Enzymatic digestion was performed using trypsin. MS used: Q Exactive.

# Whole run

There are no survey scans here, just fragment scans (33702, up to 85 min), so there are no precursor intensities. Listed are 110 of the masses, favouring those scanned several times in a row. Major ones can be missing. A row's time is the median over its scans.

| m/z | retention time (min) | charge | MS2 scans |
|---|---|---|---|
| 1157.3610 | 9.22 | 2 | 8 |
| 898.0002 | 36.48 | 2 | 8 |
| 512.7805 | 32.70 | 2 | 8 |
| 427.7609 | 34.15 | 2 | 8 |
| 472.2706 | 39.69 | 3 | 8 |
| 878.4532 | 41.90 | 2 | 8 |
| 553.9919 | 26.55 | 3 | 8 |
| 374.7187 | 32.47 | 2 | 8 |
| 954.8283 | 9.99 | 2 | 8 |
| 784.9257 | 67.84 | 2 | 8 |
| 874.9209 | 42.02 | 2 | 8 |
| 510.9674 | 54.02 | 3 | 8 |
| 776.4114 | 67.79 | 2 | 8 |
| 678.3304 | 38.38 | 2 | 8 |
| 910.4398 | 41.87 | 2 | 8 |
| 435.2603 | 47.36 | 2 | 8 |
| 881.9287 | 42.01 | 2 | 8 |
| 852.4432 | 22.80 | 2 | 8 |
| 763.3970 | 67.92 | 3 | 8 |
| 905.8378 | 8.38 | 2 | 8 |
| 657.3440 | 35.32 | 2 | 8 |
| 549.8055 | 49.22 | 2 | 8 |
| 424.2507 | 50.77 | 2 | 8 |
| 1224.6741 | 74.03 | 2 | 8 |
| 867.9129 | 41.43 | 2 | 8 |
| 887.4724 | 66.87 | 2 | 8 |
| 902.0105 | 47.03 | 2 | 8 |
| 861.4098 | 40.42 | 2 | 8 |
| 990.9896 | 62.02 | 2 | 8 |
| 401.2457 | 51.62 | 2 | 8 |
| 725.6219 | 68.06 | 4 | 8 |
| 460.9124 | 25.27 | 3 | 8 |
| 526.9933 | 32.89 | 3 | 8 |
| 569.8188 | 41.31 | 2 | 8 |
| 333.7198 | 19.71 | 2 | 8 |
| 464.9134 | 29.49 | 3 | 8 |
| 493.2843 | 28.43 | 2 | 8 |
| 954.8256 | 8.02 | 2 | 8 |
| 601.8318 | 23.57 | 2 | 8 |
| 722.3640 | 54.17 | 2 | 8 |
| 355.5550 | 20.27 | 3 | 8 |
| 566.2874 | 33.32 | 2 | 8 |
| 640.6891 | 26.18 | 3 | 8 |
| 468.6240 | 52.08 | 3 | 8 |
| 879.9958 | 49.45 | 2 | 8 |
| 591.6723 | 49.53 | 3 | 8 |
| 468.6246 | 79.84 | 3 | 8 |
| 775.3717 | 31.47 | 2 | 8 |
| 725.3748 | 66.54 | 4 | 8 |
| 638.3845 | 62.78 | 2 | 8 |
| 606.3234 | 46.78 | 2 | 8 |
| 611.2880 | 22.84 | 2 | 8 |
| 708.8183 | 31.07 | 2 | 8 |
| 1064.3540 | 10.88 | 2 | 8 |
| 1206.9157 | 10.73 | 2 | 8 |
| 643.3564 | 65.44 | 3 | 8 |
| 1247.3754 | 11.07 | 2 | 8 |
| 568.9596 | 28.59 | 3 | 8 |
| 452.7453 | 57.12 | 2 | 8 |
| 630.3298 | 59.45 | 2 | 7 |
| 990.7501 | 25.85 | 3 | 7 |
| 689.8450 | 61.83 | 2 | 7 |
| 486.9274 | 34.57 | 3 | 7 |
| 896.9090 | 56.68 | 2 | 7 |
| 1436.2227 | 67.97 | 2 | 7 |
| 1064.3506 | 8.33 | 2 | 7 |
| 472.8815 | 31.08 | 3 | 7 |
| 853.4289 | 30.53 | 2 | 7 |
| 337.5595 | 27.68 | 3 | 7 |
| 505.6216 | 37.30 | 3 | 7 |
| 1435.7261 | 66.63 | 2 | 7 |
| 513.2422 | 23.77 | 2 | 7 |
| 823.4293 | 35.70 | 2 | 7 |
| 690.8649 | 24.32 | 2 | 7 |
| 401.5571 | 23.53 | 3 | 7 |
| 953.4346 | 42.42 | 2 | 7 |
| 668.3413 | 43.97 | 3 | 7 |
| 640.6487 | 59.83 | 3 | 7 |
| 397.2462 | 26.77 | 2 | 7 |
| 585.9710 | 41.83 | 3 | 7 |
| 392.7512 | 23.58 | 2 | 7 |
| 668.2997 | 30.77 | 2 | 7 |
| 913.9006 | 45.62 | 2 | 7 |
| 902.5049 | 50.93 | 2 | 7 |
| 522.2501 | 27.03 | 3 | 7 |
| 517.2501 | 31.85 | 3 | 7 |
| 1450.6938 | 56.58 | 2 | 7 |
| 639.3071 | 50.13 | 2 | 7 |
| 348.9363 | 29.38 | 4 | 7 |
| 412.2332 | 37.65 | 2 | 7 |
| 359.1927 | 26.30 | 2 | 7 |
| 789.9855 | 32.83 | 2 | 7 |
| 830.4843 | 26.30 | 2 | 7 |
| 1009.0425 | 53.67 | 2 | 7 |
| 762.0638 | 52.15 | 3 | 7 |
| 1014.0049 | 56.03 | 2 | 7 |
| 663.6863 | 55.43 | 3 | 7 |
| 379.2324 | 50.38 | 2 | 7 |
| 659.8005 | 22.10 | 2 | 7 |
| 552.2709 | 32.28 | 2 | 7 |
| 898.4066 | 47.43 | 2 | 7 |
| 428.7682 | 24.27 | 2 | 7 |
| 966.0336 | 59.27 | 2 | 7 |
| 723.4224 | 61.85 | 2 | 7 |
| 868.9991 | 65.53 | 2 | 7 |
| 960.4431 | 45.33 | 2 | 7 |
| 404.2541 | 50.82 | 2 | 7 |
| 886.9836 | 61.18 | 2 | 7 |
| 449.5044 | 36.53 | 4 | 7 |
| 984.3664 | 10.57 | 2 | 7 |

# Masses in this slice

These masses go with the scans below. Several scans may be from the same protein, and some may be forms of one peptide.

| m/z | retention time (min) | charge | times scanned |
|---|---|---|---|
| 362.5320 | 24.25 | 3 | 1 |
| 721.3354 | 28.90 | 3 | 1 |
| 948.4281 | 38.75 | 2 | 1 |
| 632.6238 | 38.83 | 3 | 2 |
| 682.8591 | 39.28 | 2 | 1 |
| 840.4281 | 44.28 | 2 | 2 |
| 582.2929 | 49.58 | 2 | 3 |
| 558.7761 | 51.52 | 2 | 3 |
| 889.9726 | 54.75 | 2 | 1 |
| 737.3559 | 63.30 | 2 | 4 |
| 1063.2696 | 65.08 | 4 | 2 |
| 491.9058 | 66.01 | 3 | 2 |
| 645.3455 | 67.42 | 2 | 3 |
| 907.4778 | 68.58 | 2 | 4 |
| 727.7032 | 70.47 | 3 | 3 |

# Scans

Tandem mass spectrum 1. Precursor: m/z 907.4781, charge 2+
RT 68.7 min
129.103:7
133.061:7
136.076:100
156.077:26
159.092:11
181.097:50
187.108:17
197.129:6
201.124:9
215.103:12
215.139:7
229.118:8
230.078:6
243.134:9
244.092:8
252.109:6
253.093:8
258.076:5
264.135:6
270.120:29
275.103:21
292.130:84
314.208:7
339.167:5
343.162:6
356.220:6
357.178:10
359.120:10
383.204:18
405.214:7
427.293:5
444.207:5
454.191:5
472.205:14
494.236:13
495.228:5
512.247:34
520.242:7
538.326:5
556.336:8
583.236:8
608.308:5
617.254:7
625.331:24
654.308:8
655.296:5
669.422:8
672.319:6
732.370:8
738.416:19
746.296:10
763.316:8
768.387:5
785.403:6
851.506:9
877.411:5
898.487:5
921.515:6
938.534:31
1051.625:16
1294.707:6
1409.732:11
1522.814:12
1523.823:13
Call: YQLDNEISLLIELNH
P(correct): 0.99
Peak identities: immonium Y = 136.076, y1 = 156.077, int. IS = 201.124, int. EI-CO = 215.139, int. LD = 229.118, int. DN = 230.078, int. EI = 243.134, int. NE = 244.092, y2-H2O = 252.109, y2-NH3 = 253.093, a2 = 264.135, y2 = 270.120, b2-NH3 = 275.103, b2 = 292.130, int. ISL = 314.208, int. LDN = 343.162, int. LIE = 356.220, int. QLD = 357.178, int. DNE = 359.120, y3 = 383.204, b3 = 405.214, int. ISLL = 427.293, int. NEIS = 444.207, int. LDNE = 472.205, y4-H2O = 494.236, y4 = 512.247, b4 = 520.242, y5-NH3 = 608.308, b5-NH3 = 617.254, y5 = 625.331, y6 = 738.416, b6-NH3 = 746.296, y7 = 851.506, y8 = 938.534, y9 = 1051.625, y11 = 1294.707, y12 = 1409.732, y13 = 1522.814, y13 M+1 = 1523.823

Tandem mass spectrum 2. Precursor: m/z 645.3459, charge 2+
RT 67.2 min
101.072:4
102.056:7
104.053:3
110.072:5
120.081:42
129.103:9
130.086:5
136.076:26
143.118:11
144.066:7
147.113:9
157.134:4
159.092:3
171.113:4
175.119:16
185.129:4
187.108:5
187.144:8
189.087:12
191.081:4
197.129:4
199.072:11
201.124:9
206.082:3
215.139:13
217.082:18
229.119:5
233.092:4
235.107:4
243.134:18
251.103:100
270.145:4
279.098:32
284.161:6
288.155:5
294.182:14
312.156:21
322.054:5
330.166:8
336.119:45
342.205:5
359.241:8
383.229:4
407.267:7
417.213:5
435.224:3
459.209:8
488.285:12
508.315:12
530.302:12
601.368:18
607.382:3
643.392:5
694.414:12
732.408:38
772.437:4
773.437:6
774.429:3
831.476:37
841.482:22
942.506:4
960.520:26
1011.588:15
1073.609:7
Call: DTLEVMLEALR
P(correct): 0.99
Peak identities: immonium E = 102.056, immonium M = 104.053, y1 = 175.119, a2 = 189.087, b2-H2O = 199.072, b2 = 217.082, b3-H2O = 312.156, b3 = 330.166, int. LEV = 342.205, y3 = 359.241, b4 = 459.209, y4 = 488.285, y5 = 601.368, y6 = 732.408, y7 = 831.476, y8-H2O = 942.506, y8 = 960.520, y9 = 1073.609

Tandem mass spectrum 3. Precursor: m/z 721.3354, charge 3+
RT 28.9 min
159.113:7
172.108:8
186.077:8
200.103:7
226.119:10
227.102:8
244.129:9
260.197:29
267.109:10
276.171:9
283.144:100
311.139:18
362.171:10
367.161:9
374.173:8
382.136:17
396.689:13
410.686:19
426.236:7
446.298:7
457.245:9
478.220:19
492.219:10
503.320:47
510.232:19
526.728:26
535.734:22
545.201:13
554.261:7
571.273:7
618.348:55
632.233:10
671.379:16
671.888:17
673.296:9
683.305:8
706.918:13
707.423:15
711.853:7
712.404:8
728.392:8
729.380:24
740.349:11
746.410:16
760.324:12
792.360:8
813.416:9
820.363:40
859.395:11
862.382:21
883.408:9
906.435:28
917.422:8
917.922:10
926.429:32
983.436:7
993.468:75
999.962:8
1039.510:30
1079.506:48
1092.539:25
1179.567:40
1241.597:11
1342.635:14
Call: YFKDEHYSVSC[+57.0215]QN[+0.9840]GSVLK
P(correct): 0.99
Peak identities: int. KD = 244.129, y2 = 260.197, int. EH = 267.109, int. FK = 276.171, a2 = 283.144, b2 = 311.139, int. DEH = 382.136, b6++ = 410.686, y4 = 446.298, b7++ = 492.219, y5 = 503.320, int. KDEH = 510.232, b8-H2O++ = 526.728, b8++ = 535.734, int. DEHY = 545.201, b4 = 554.261, y6 = 618.348, b5 = 683.305, y7-H2O = 728.392, y7-NH3 = 729.380, y13++ = 740.349, y7 = 746.410, b6 = 820.363, y15++ = 862.382, y8 = 906.435, y16-H2O++ = 917.422, y16-NH3++ = 917.922, y16++ = 926.429, b7 = 983.436, y9 = 993.468, y17++ = 999.962, y10 = 1092.539, y11 = 1179.567, y12 = 1342.635

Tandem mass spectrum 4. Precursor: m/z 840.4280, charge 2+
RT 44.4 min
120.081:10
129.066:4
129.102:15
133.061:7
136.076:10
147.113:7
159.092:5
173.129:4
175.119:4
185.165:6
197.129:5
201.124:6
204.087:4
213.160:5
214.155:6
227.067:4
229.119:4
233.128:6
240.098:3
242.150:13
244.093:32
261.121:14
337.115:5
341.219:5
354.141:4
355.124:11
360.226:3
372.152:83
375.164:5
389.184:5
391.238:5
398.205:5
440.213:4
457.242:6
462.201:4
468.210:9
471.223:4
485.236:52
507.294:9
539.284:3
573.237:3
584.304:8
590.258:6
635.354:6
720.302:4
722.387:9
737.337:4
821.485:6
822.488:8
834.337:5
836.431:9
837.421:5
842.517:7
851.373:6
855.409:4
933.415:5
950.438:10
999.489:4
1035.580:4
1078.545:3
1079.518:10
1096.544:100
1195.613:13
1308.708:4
Call: DQQLVPYNSGAFNVK
P(correct): 0.99
Peak identities: immonium F = 120.081, int. GA = 129.066, y1-H2O = 129.102, immonium Y = 136.076, y1 = 147.113, int. LV-CO = 185.165, int. VP = 197.129, int. LV = 213.160, int. QL-CO = 214.155, b2-NH3 = 227.067, int. QL = 242.150, b2 = 244.093, int. QLV = 341.219, b3-H2O = 354.141, b3-NH3 = 355.124, y3 = 360.226, b3 = 372.152, a4 = 457.242, int. PYNS = 462.201, b4-NH3 = 468.210, b4 = 485.236, y4 = 507.294, b5 = 584.304, int. PYNSGA = 590.258, y6 = 635.354, y7 = 722.387, y8 = 836.431, y9 = 999.489, y10-NH3 = 1079.518, y10 = 1096.544, y11 = 1195.613, y12 = 1308.708

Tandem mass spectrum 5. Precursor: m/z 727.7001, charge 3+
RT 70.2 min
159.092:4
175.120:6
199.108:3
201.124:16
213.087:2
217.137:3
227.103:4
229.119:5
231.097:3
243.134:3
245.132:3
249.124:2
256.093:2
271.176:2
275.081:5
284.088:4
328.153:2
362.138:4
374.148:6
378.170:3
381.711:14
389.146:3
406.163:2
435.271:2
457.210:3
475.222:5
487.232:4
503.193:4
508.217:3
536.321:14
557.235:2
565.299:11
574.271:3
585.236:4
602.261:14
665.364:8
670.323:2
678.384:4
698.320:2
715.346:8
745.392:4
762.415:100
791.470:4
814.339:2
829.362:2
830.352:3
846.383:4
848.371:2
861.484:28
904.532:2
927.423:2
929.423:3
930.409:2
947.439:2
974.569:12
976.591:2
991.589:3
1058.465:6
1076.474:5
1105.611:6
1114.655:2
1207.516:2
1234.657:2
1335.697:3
Call: DIC[+57.0215]NVLMTEMIVPETFIR
P(correct): 0.99
Peak identities: y1 = 175.120, int. PE-CO = 199.108, a2 = 201.124, int. TE-H2O = 213.087, int. LM-CO = 217.137, int. PE = 227.103, b2 = 229.119, int. TE = 231.097, int. LM = 245.132, int. TF = 249.124, y2-NH3 = 271.176, int. C[+57.0215]N = 275.081, int. PET = 328.153, int. MTE = 362.138, int. C[+57.0215]NV = 374.148, int. ETF = 378.170, y6++ = 381.711, b3 = 389.146, y3 = 435.271, int. LMTE = 475.222, int. IC[+57.0215]NV = 487.232, b4 = 503.193, y4 = 536.321, b5-NH3 = 585.236, b5 = 602.261, y5 = 665.364, b6-NH3 = 698.320, b6 = 715.346, y6-NH3 = 745.392, y6 = 762.415, b7-NH3 = 829.362, b7 = 846.383, y7 = 861.484, b8-H2O = 929.423, b8-NH3 = 930.409, b8 = 947.439, y8 = 974.569, b9-H2O = 1058.465, b9 = 1076.474, y9 = 1105.611, b10 = 1207.516, y10 = 1234.657, y11 = 1335.697

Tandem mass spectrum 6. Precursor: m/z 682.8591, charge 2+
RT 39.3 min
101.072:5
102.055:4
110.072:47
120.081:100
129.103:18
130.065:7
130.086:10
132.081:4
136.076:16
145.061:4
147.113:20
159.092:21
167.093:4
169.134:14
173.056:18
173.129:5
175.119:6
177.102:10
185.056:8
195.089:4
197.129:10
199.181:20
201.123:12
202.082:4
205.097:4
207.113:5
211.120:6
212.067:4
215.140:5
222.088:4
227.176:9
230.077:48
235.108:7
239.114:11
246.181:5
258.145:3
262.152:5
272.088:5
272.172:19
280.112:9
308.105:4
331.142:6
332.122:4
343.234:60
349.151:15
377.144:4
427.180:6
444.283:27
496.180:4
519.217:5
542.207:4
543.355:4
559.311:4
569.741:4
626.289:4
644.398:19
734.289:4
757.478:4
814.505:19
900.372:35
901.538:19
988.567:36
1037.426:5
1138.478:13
Call: DGGFSSGITVTPVK
P(correct): 0.99
Peak identities: immonium F = 120.081, y1-H2O = 129.103, y1-NH3 = 130.086, a2 = 145.061, y1 = 147.113, int. PV-CO = 169.134, b2 = 173.056, int. TV-CO = 173.129, int. GF-CO = 177.102, int. PV = 197.129, int. TV = 201.123, a3 = 202.082, int. GF = 205.097, int. FS-CO = 207.113, b3-H2O = 212.067, int. IT = 215.140, b3 = 230.077, int. FS = 235.108, y2 = 246.181, int. SGI = 258.145, y3 = 343.234, a4 = 349.151, b4 = 377.144, y4 = 444.283, y5 = 543.355, y6 = 644.398, y7 = 757.478, y8 = 814.505, y9 = 901.538, y10 = 988.567

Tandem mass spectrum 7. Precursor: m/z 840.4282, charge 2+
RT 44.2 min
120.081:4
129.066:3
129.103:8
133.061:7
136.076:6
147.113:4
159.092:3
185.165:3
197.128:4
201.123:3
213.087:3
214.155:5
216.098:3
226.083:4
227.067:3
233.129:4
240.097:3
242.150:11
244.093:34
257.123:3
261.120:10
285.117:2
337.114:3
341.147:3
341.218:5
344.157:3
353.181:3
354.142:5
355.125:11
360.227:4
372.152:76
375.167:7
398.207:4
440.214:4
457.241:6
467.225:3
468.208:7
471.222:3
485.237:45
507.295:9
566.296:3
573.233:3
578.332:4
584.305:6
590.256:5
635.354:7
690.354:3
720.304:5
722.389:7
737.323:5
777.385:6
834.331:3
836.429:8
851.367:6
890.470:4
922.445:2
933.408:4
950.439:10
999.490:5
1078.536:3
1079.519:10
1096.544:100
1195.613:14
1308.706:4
Same precursor as scan 4 and at about the same time. The peaks in common include scan 4's y4, y6, y7, y8, y9, y10, y11 and y12.
Call: DQQLVPYNSGAFNVK
P(correct): 0.99
Peak identities: immonium F = 120.081, int. GA = 129.066, y1-H2O = 129.103, immonium Y = 136.076, y1 = 147.113, int. VP = 197.128, int. QL-CO = 214.155, a2 = 216.098, b2-H2O = 226.083, b2-NH3 = 227.067, int. QL = 242.150, b2 = 244.093, int. QQ = 257.123, int. QLV = 341.218, a3 = 344.157, y7-NH3++ = 353.181, b3-H2O = 354.142, b3-NH3 = 355.125, y3 = 360.227, b3 = 372.152, int. PYN = 375.167, a4 = 457.241, b4-H2O = 467.225, b4-NH3 = 468.208, b4 = 485.237, y4 = 507.295, b5-H2O = 566.296, y5 = 578.332, b5 = 584.305, int. PYNSGA = 590.256, y6 = 635.354, y7 = 722.389, y8 = 836.429, y9 = 999.490, y10-H2O = 1078.536, y10-NH3 = 1079.519, y10 = 1096.544, y11 = 1195.613, y12 = 1308.706

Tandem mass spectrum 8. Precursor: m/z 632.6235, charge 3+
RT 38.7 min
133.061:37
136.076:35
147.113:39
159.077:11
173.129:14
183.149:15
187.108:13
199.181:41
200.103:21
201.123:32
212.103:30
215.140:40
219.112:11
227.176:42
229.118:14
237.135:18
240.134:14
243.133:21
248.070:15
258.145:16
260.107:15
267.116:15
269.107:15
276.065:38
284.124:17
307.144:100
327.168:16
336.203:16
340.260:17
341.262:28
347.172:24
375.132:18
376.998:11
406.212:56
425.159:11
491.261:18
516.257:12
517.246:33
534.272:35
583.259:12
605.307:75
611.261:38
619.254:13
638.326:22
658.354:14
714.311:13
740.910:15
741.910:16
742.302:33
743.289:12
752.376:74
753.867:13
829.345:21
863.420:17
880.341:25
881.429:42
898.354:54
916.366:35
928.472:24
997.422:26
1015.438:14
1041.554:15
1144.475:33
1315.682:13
Call: DC[+57.0215]VVHMSSVEFAQVC[+57.0215]K
P(correct): 0.99
Peak identities: y1 = 147.113, int. SV = 187.108, int. AQ = 200.103, int. VE-CO = 201.123, int. FA = 219.112, int. VE = 229.118, int. VH = 237.135, a2 = 248.070, int. C[+57.0215]V = 260.107, int. HM = 269.107, b2 = 276.065, y2 = 307.144, int. VVH = 336.203, int. FAQ = 347.172, b3 = 375.132, y3 = 406.212, y4-H2O = 516.257, y4-NH3 = 517.246, y4 = 534.272, y5 = 605.307, b5 = 611.261, a6 = 714.311, b6 = 742.302, y6 = 752.376, b8-H2O = 898.354, b8 = 916.366, b9-H2O = 997.422, b9 = 1015.438, b10 = 1144.475

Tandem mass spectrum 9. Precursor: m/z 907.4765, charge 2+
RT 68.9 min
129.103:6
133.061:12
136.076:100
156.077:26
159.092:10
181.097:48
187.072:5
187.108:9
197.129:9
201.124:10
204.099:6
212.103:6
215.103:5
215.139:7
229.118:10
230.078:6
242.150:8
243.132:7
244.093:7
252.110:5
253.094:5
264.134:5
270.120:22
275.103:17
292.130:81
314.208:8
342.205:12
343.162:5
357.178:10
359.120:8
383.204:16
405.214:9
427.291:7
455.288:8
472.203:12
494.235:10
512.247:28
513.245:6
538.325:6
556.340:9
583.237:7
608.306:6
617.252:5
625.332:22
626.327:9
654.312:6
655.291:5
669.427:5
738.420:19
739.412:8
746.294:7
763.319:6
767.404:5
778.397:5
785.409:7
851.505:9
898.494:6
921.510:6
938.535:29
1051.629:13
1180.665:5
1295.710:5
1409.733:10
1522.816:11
The same precursor as scan 1 and at about the same time. Recurring here: scan 1's y3, y4, y5, y6, y7, y8, y12 and y13.
Call: YQLDNEISLLIELNH
P(correct): 0.99
Peak identities: immonium Y = 136.076, y1 = 156.077, int. IS = 201.124, int. EI-CO = 215.139, int. LD = 229.118, int. DN = 230.078, int. QL = 242.150, int. EI = 243.132, int. NE = 244.093, y2-H2O = 252.110, y2-NH3 = 253.094, a2 = 264.134, y2 = 270.120, b2-NH3 = 275.103, b2 = 292.130, int. ISL = 314.208, int. LDN = 343.162, int. QLD = 357.178, int. DNE = 359.120, y3 = 383.204, b3 = 405.214, int. ISLL = 427.291, int. LDNE = 472.203, y4-H2O = 494.235, y4 = 512.247, y5-NH3 = 608.306, b5-NH3 = 617.252, y5 = 625.332, y6 = 738.420, b6-NH3 = 746.294, y7 = 851.505, y8-NH3 = 921.510, y8 = 938.535, y10 = 1180.665, y12 = 1409.733, y13 = 1522.816

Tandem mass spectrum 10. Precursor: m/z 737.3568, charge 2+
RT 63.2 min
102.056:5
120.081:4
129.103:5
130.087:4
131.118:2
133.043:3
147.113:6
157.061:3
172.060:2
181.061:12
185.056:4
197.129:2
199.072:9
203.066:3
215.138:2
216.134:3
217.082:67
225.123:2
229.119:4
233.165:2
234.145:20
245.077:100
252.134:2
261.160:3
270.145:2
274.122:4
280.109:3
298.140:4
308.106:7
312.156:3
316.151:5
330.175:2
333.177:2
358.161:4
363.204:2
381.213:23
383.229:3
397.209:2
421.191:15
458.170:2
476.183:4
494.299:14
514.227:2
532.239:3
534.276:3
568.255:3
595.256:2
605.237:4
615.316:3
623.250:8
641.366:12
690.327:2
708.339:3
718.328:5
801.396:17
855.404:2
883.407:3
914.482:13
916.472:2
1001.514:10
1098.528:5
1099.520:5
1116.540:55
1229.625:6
Call: DEIDSLC[+57.0215]FLFSK
P(correct): 0.99
Peak identities: immonium E = 102.056, immonium F = 120.081, y1-H2O = 129.103, y1-NH3 = 130.087, immonium C(cam) = 133.043, y1 = 147.113, int. DS-H2O = 185.056, int. DS = 203.066, y2-H2O = 216.134, a2 = 217.082, int. ID = 229.119, int. FL-CO = 233.165, y2 = 234.145, b2 = 245.077, int. FL = 261.160, int. LC[+57.0215] = 274.122, int. C[+57.0215]F-CO = 280.109, int. IDS-H2O = 298.140, int. C[+57.0215]F = 308.106, int. IDS = 316.151, b3 = 358.161, y3-H2O = 363.204, y3 = 381.213, int. LC[+57.0215]F = 421.191, int. DSLC[+57.0215] = 476.183, y4 = 494.299, int. LC[+57.0215]FL = 534.276, int. C[+57.0215]FLF = 568.255, y10++ = 615.316, y5 = 641.366, y6 = 801.396, y7 = 914.482, y8 = 1001.514, y9-H2O = 1098.528, y9-NH3 = 1099.520, y9 = 1116.540, y10 = 1229.625

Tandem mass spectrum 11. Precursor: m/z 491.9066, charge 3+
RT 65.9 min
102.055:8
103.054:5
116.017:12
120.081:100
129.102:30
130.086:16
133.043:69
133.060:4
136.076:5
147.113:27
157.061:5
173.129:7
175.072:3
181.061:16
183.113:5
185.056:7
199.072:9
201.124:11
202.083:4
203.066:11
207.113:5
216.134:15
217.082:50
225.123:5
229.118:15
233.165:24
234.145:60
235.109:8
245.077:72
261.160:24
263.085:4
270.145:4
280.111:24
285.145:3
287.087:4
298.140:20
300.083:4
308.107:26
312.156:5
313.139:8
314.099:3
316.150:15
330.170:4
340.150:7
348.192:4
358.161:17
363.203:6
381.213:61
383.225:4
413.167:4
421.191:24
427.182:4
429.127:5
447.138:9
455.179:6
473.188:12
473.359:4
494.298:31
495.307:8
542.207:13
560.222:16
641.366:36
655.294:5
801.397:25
The same neutral mass as scan 10, at another charge, but 3 min later. Recurring here: that scan's b2, b3, y1, y2, y3, y4, y5 and y6.
Call: DEIDSLC[+57.0215]FLFSK
P(correct): 0.99
Peak identities: immonium E = 102.055, immonium F = 120.081, y1-H2O = 129.102, y1-NH3 = 130.086, immonium C(cam) = 133.043, y1 = 147.113, int. SL-CO = 173.129, int. DS-CO = 175.072, int. SL-H2O = 183.113, int. DS-H2O = 185.056, int. SL = 201.124, int. DS = 203.066, int. FS-CO = 207.113, y2-H2O = 216.134, a2 = 217.082, int. ID = 229.118, int. FL-CO = 233.165, y2 = 234.145, int. FS = 235.109, b2 = 245.077, int. FL = 261.160, int. C[+57.0215]F-CO = 280.111, int. IDS-H2O = 298.140, int. C[+57.0215]F = 308.107, int. IDS = 316.150, a3 = 330.170, b3-H2O = 340.150, int. LFS = 348.192, b3 = 358.161, y3-H2O = 363.203, y3 = 381.213, int. LC[+57.0215]F = 421.191, b4-H2O = 455.179, b4 = 473.188, y4 = 494.298, b5-H2O = 542.207, b5 = 560.222, y5 = 641.366, b6-H2O = 655.294, y6 = 801.397

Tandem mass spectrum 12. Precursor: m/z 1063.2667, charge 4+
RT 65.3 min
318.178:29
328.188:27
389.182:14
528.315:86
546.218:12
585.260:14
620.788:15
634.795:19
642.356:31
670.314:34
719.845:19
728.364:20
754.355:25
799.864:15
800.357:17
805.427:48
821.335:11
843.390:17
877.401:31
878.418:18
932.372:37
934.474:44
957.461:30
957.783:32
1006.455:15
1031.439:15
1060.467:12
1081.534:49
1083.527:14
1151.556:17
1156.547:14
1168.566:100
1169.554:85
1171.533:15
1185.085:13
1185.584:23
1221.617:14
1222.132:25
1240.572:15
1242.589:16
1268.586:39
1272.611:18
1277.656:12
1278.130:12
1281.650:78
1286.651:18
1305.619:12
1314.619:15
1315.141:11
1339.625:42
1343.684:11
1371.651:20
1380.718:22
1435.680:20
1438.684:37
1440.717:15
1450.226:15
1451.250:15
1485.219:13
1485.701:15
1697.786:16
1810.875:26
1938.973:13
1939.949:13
Call: LVDERN[+0.9840]DYYVAVC[+57.0215]VLKPGFEN[+0.9840]GSNQVLSFEYNPIGNK
P(correct): 0.95
Peak identities: y3 = 318.178, b3 = 328.188, y5 = 528.315, int. PGFEN[+0.9840] = 546.218, b9++ = 585.260, b10++ = 634.795, y6 = 642.356, b11++ = 670.314, b12++ = 719.845, b6 = 728.364, b13++ = 799.864, y7 = 805.427, b7 = 843.390, y8 = 934.474, b25+++ = 957.461, b8 = 1006.455, y9 = 1081.534, y10-NH3 = 1151.556, y21++ = 1156.547, y10 = 1168.566, b20++ = 1185.085, b20++ M+1 = 1185.584, b21++ = 1242.589, b10 = 1268.586, y11 = 1281.650, b23-H2O++ = 1305.619, b23++ = 1314.619, b11 = 1339.625, b24++ = 1371.651, y12 = 1380.718, b25++ = 1435.680, b12 = 1438.684, b26++ = 1485.219, b14 = 1697.786, b15 = 1810.875, b16 = 1938.973

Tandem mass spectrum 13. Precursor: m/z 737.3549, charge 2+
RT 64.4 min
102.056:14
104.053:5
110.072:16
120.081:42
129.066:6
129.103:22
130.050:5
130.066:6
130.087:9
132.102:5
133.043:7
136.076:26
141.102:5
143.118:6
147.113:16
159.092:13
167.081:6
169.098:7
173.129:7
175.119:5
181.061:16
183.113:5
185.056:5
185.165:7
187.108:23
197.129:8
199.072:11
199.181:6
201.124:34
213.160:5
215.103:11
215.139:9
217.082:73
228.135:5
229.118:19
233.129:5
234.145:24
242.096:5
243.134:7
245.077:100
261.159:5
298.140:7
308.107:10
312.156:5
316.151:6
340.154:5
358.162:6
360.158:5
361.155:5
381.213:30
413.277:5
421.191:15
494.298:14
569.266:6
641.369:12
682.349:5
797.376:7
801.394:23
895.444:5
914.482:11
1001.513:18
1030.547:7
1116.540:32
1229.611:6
The same neutral mass as scan 11, in a different charge state, but 2 min earlier. Shared peaks include scan 11's b2, b3, y1, y2, y3, y4, y5 and y6.
Call: DEIDSLC[+57.0215]FLFSK
P(correct): 0.99
Peak identities: immonium E = 102.056, immonium F = 120.081, y1-H2O = 129.103, y1-NH3 = 130.087, immonium C(cam) = 133.043, y1 = 147.113, int. SL-CO = 173.129, int. SL-H2O = 183.113, int. SL = 201.124, int. EI-CO = 215.139, a2 = 217.082, int. ID = 229.118, y2 = 234.145, int. EI = 243.134, b2 = 245.077, int. FL = 261.159, int. IDS-H2O = 298.140, int. C[+57.0215]F = 308.107, int. IDS = 316.151, b3-H2O = 340.154, b3 = 358.162, int. SLC[+57.0215] = 361.155, y3 = 381.213, int. LC[+57.0215]F = 421.191, y4 = 494.298, y5 = 641.369, y6 = 801.394, y7 = 914.482, y8 = 1001.513, y9 = 1116.540

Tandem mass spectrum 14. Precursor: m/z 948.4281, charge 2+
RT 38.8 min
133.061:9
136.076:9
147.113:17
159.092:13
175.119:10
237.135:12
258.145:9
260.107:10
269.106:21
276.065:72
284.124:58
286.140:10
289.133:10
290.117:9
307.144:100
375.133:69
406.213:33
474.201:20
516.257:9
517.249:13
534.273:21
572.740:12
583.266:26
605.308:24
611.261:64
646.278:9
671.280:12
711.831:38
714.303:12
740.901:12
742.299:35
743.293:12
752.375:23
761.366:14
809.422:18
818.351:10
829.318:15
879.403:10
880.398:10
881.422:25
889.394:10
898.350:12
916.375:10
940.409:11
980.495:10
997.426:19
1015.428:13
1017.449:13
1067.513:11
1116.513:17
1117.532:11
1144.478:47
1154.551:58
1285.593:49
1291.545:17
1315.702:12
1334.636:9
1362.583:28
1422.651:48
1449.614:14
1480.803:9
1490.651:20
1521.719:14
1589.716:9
Same neutral mass as scan 8, in a different charge state and at about the same time. The peaks in common include that scan's b9, b10, y1, y2, y3, y4, y5 and y6.
Call: DC[+57.0215]VVHMSSVEFAQVC[+57.0215]K
P(correct): 0.99
Peak identities: y1 = 147.113, int. VH = 237.135, int. C[+57.0215]V = 260.107, int. HM = 269.106, b2 = 276.065, y2-H2O = 289.133, y2-NH3 = 290.117, y2 = 307.144, b3 = 375.133, y3 = 406.213, b4 = 474.201, y4-H2O = 516.257, y4-NH3 = 517.249, y4 = 534.273, b10++ = 572.740, a5 = 583.266, y5 = 605.308, b5 = 611.261, b11++ = 646.278, y12++ = 711.831, a6 = 714.303, b6 = 742.299, y6 = 752.375, y13++ = 761.366, y7 = 881.422, b8-H2O = 898.350, b8 = 916.375, y8 = 980.495, b9-H2O = 997.426, b9 = 1015.428, y9 = 1067.513, b10 = 1144.478, y10 = 1154.551, y11 = 1285.593, b11 = 1291.545, b12 = 1362.583, y12 = 1422.651, b13 = 1490.651, y13 = 1521.719, b14 = 1589.716

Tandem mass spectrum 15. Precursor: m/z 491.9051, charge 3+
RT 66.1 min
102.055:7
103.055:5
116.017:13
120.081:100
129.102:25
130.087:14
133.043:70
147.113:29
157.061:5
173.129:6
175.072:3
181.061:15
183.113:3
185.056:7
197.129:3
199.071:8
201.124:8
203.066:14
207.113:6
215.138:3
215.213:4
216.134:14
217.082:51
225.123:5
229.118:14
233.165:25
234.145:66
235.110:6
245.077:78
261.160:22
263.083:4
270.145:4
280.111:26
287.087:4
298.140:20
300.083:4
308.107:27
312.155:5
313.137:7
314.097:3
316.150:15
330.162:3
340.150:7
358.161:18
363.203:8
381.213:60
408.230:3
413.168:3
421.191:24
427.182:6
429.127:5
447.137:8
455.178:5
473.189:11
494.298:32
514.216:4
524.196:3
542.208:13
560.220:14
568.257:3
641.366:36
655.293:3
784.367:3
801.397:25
Same neutral mass as scan 13, at another charge, but 2 min later. Recurring here: that scan's b2, b3, y1, y2, y3, y4, y5 and y6.
Call: DEIDSLC[+57.0215]FLFSK
P(correct): 0.99
Peak identities: immonium E = 102.055, immonium F = 120.081, y1-H2O = 129.102, y1-NH3 = 130.087, immonium C(cam) = 133.043, y1 = 147.113, int. SL-CO = 173.129, int. DS-CO = 175.072, int. SL-H2O = 183.113, int. DS-H2O = 185.056, int. SL = 201.124, int. DS = 203.066, int. FS-CO = 207.113, y2-H2O = 216.134, a2 = 217.082, int. ID = 229.118, int. FL-CO = 233.165, y2 = 234.145, int. FS = 235.110, b2 = 245.077, int. FL = 261.160, int. C[+57.0215]F-CO = 280.111, int. IDS-H2O = 298.140, int. C[+57.0215]F = 308.107, int. IDS = 316.150, a3 = 330.162, b3-H2O = 340.150, b3 = 358.161, y3-H2O = 363.203, y3 = 381.213, int. FLF = 408.230, int. LC[+57.0215]F = 421.191, b4-H2O = 455.178, b4 = 473.189, y4 = 494.298, b5-H2O = 542.208, b5 = 560.220, int. C[+57.0215]FLF = 568.257, y5 = 641.366, b6-H2O = 655.293, y6-NH3 = 784.367, y6 = 801.397

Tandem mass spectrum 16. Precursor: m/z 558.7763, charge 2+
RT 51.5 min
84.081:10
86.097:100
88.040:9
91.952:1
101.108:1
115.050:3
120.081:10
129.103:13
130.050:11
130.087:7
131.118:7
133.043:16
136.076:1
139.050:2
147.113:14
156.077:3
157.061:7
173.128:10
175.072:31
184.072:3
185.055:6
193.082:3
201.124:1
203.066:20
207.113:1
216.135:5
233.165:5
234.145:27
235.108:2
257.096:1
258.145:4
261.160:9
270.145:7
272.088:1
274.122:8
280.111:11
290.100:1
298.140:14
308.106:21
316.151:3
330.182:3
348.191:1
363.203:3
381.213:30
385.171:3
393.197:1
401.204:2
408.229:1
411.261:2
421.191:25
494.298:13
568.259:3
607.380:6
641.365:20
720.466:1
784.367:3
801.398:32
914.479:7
Compared with scan 15, this peptide measures about 357.16 Da lighter. Shared peaks include scan 15's y1, y2, y3, y4, y5 and y6. Shifted by that mass: that scan's b5 to 203.066 (b2 here).
Call: DSLC[+57.0215]FLFSK
P(correct): 0.99
Peak identities: immonium K-NH3 = 84.081, immonium L/I = 86.097, a1 = 88.040, immonium K = 101.108, immonium F = 120.081, y1-H2O = 129.103, y1-NH3 = 130.087, immonium C(cam) = 133.043, y1 = 147.113, int. SL-CO = 173.128, a2 = 175.072, b2-H2O = 185.055, int. SL = 201.124, b2 = 203.066, int. FS-CO = 207.113, y2-H2O = 216.135, int. FL-CO = 233.165, y2 = 234.145, int. FS = 235.108, int. FL = 261.160, int. LC[+57.0215] = 274.122, int. C[+57.0215]F-CO = 280.111, b3-H2O = 298.140, int. C[+57.0215]F = 308.106, b3 = 316.151, int. LFS-H2O = 330.182, int. LFS = 348.191, y3-H2O = 363.203, y3 = 381.213, y6++ = 401.204, int. FLF = 408.229, int. LC[+57.0215]F = 421.191, y4 = 494.298, int. C[+57.0215]FLF = 568.259, y5 = 641.365, y6-NH3 = 784.367, y6 = 801.398, y7 = 914.479

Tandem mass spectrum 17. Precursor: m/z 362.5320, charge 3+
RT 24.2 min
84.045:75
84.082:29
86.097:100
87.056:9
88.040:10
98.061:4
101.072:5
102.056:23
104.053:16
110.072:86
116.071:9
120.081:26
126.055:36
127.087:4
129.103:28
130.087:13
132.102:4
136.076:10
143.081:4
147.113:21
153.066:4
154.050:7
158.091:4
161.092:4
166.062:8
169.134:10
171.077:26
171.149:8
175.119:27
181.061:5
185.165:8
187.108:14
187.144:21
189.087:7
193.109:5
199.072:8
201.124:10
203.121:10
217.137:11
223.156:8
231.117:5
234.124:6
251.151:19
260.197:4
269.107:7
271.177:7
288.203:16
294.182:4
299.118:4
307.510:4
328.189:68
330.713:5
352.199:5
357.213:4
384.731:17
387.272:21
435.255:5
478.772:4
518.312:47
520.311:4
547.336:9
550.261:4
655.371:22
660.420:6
Call: ESTLHMVLR
P(correct): 0.99
Peak identities: immonium E-H2O = 84.045, immonium L/I = 86.097, a1 = 102.056, immonium M = 104.053, immonium H = 110.072, y1-NH3 = 158.091, y1 = 175.119, a2 = 189.087, b2-H2O = 199.072, int. MV-CO = 203.121, int. LH-CO = 223.156, int. MV = 231.117, int. LH = 251.151, int. HM = 269.107, y2-NH3 = 271.177, y2 = 288.203, y5++ = 328.189, int. TLH = 352.199, y6++ = 384.731, y3 = 387.272, y7++ = 435.255, y8++ = 478.772, y4 = 518.312, b5-H2O = 550.261, y5 = 655.371

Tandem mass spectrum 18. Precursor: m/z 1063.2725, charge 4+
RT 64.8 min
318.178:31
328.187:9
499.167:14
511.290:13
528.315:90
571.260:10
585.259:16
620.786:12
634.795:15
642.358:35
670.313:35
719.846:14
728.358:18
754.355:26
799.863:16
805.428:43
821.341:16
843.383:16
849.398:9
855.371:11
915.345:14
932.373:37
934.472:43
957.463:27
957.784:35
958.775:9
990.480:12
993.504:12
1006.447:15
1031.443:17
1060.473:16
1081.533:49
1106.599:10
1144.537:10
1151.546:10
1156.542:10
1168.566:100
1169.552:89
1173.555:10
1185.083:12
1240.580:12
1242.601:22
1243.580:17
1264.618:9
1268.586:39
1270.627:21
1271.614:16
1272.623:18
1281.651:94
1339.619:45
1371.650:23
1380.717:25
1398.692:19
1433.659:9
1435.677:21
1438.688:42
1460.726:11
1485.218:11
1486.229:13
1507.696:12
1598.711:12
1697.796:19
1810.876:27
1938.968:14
Same precursor as scan 12 and at about the same time. Shared peaks include that scan's y6, y7, y8, y9, y10, y11, y12 and y21++.
Call: LVDERN[+0.9840]DYYVAVC[+57.0215]VLKPGFEN[+0.9840]GSNQVLSFEYNPIGNK
P(correct): 0.90
Other possibilities: LVDERN[+0.9840]DYYVAVC[+57.0215]VLKPGFENGSN[+0.9840]QVLSFEYNPIGNK 0.05
The fragments leave the site open.
Peak identities for the first candidate: y3 = 318.178, b3 = 328.187, y5-NH3 = 511.290, y5 = 528.315, b9++ = 585.259, b10++ = 634.795, y6 = 642.358, b11++ = 670.313, b12++ = 719.846, b6 = 728.358, b13++ = 799.863, y7 = 805.428, b7 = 843.383, b14++ = 849.398, y8 = 934.472, b26+++ = 990.480, b8 = 1006.447, y9 = 1081.533, y10-NH3 = 1151.546, y21++ = 1156.542, y10 = 1168.566, b20++ = 1185.083, a10 = 1240.580, b21++ = 1242.601, y11-NH3 = 1264.618, b10 = 1268.586, y11 = 1281.651, b11 = 1339.619, b24++ = 1371.650, y12 = 1380.717, b25++ = 1435.677, b12 = 1438.688, b26++ = 1485.218, b13 = 1598.711, b14 = 1697.796, b15 = 1810.876, b16 = 1938.968

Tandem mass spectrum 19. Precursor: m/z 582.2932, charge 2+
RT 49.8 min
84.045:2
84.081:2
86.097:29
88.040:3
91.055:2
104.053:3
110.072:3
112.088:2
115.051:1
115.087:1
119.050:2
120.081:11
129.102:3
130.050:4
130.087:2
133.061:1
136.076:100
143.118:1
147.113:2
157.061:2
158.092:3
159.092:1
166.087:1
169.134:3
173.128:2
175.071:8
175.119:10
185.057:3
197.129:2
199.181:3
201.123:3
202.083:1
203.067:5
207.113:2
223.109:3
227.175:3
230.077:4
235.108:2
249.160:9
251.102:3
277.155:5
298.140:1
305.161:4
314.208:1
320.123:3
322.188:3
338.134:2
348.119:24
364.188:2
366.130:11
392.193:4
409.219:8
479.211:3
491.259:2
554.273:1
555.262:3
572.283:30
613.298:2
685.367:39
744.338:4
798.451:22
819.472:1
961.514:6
Call: DSYLLYSFR
P(correct): 0.99
Peak identities: immonium L/I = 86.097, a1 = 88.040, immonium R-NH3 = 112.088, immonium F = 120.081, immonium Y = 136.076, y1-NH3 = 158.092, a2 = 175.071, y1 = 175.119, b2-H2O = 185.057, int. LL-CO = 199.181, b2 = 203.067, int. SF-CO = 207.113, int. SY-CO = 223.109, int. LL = 227.175, int. SF = 235.108, int. YL-CO = 249.160, int. SY = 251.102, int. YL = 277.155, y2-NH3 = 305.161, y2 = 322.188, a3 = 338.134, b3-H2O = 348.119, int. SYL = 364.188, b3 = 366.130, y3-NH3 = 392.193, y3 = 409.219, b4 = 479.211, y4-H2O = 554.273, y4-NH3 = 555.262, y4 = 572.283, y5 = 685.367, y6 = 798.451, y7 = 961.514

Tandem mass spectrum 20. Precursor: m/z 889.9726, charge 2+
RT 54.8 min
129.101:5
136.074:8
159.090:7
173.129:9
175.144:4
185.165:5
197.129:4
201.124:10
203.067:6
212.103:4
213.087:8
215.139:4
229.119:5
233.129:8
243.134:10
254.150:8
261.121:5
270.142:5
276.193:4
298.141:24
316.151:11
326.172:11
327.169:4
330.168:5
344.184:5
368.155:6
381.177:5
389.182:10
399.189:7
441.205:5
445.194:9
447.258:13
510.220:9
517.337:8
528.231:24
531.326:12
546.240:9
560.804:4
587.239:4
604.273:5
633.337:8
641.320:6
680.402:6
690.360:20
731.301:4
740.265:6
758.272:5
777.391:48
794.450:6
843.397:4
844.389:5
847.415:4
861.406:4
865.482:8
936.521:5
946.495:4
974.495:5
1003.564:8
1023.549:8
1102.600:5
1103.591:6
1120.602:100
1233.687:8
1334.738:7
Call: N[+0.9840]SLETLPSAANYGSLLK
P(correct): 0.90
Peak identities: immonium Y = 136.074, int. SL-CO = 173.129, int. TL-H2O = 197.129, int. SL = 201.124, b2 = 203.067, int. TL = 215.139, int. LE = 243.134, b3-H2O = 298.141, b3 = 316.151, int. LET-H2O = 326.172, int. PSAA = 327.169, int. SLE = 330.168, int. LET = 344.184, b4 = 445.194, y5 = 517.337, b5-H2O = 528.231, b5 = 546.240, y11++ = 560.804, int. PSAANY = 604.273, b6-H2O = 641.320, y6 = 680.402, y7 = 794.450, y8 = 865.482, y9 = 936.521, y10 = 1023.549, y11-H2O = 1102.600, y11 = 1120.602, y12 = 1233.687, y13 = 1334.738

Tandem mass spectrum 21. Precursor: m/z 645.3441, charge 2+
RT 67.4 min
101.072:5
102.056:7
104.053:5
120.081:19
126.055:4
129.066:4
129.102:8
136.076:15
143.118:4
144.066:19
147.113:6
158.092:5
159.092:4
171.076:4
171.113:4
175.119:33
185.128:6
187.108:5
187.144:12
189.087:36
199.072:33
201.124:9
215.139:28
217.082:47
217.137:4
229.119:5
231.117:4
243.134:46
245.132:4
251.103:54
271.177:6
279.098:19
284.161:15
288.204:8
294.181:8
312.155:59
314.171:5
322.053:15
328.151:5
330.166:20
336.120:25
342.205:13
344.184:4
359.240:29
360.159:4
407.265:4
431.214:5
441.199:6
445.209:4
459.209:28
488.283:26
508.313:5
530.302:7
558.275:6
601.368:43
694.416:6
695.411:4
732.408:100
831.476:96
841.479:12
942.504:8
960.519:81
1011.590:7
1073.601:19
The same precursor as scan 2 and at about the same time. The peaks in common include that scan's y1, y3, y4, y5, y6, y7, y8 and y9.
Call: DTLEVMLEALR
P(correct): 0.99
Peak identities: immonium E = 102.056, immonium M = 104.053, y1-NH3 = 158.092, y1 = 175.119, int. AL = 185.128, int. TL-CO = 187.144, a2 = 189.087, b2-H2O = 199.072, int. EV-CO = 201.124, int. TL = 215.139, b2 = 217.082, int. ML-CO = 217.137, int. EV = 229.119, int. VM = 231.117, int. LE = 243.134, int. ML = 245.132, y2-NH3 = 271.177, y2 = 288.204, b3-H2O = 312.155, int. LEA = 314.171, b3 = 330.166, int. LEV = 342.205, int. TLE = 344.184, y3 = 359.240, int. EVM = 360.159, a4 = 431.214, b4-H2O = 441.199, int. MLEA = 445.209, b4 = 459.209, y4 = 488.283, b5 = 558.275, y5 = 601.368, y6 = 732.408, y7 = 831.476, y8-H2O = 942.504, y8 = 960.519, y9 = 1073.601

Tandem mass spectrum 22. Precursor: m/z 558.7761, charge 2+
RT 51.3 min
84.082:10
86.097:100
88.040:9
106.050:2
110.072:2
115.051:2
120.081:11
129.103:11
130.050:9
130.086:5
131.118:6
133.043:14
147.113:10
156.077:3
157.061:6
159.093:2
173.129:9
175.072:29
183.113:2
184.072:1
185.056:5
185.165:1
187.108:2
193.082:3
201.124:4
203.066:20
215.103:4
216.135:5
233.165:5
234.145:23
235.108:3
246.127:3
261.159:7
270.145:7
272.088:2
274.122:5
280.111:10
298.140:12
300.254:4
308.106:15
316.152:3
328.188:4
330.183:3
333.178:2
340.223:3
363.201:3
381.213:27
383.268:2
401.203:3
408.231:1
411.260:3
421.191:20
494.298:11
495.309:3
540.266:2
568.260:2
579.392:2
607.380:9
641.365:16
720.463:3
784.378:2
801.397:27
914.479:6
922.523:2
Same precursor as scan 16 and at about the same time. Recurring here: that scan's y1, y2, y3, y4, y5, y6, y6++ and y7.
Call: DSLC[+57.0215]FLFSK
P(correct): 0.99
Peak identities: immonium K-NH3 = 84.082, immonium L/I = 86.097, a1 = 88.040, immonium F = 120.081, y1-H2O = 129.103, y1-NH3 = 130.086, immonium C(cam) = 133.043, y1 = 147.113, int. SL-CO = 173.129, a2 = 175.072, int. SL-H2O = 183.113, b2-H2O = 185.056, int. SL = 201.124, b2 = 203.066, y2-H2O = 216.135, int. FL-CO = 233.165, y2 = 234.145, int. FS = 235.108, int. LC[+57.0215]-CO = 246.127, int. FL = 261.159, int. LC[+57.0215] = 274.122, int. C[+57.0215]F-CO = 280.111, b3-H2O = 298.140, int. C[+57.0215]F = 308.106, b3 = 316.152, y3-H2O = 363.201, y3 = 381.213, y6++ = 401.203, int. FLF = 408.231, int. LC[+57.0215]F = 421.191, y4 = 494.298, int. C[+57.0215]FLF = 568.260, y5 = 641.365, y6-NH3 = 784.378, y6 = 801.397, y7 = 914.479

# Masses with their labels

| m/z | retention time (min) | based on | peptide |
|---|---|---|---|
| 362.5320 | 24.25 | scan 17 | ESTLHMVLR |
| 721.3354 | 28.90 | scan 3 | YFKDEHYSVSC[+57.0215]QN[+0.9840]GSVLK |
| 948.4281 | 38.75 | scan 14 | DC[+57.0215]VVHMSSVEFAQVC[+57.0215]K |
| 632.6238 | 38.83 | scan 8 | DC[+57.0215]VVHMSSVEFAQVC[+57.0215]K |
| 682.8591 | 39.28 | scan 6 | DGGFSSGITVTPVK |
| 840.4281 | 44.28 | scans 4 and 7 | DQQLVPYNSGAFNVK |
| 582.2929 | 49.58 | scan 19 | DSYLLYSFR |
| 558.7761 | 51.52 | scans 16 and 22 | DSLC[+57.0215]FLFSK |
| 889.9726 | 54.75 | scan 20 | N[+0.9840]SLETLPSAANYGSLLK |
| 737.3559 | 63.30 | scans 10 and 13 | DEIDSLC[+57.0215]FLFSK |
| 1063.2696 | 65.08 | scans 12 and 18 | LVDERN[+0.9840]DYYVAVC[+57.0215]VLKPGFEN[+0.9840]GSNQVLSFEYNPIGNK |
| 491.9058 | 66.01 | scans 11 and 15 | DEIDSLC[+57.0215]FLFSK |
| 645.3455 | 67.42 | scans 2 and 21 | DTLEVMLEALR |
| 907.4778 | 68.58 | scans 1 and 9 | YQLDNEISLLIELNH |
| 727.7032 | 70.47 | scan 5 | DIC[+57.0215]NVLMTEMIVPETFIR |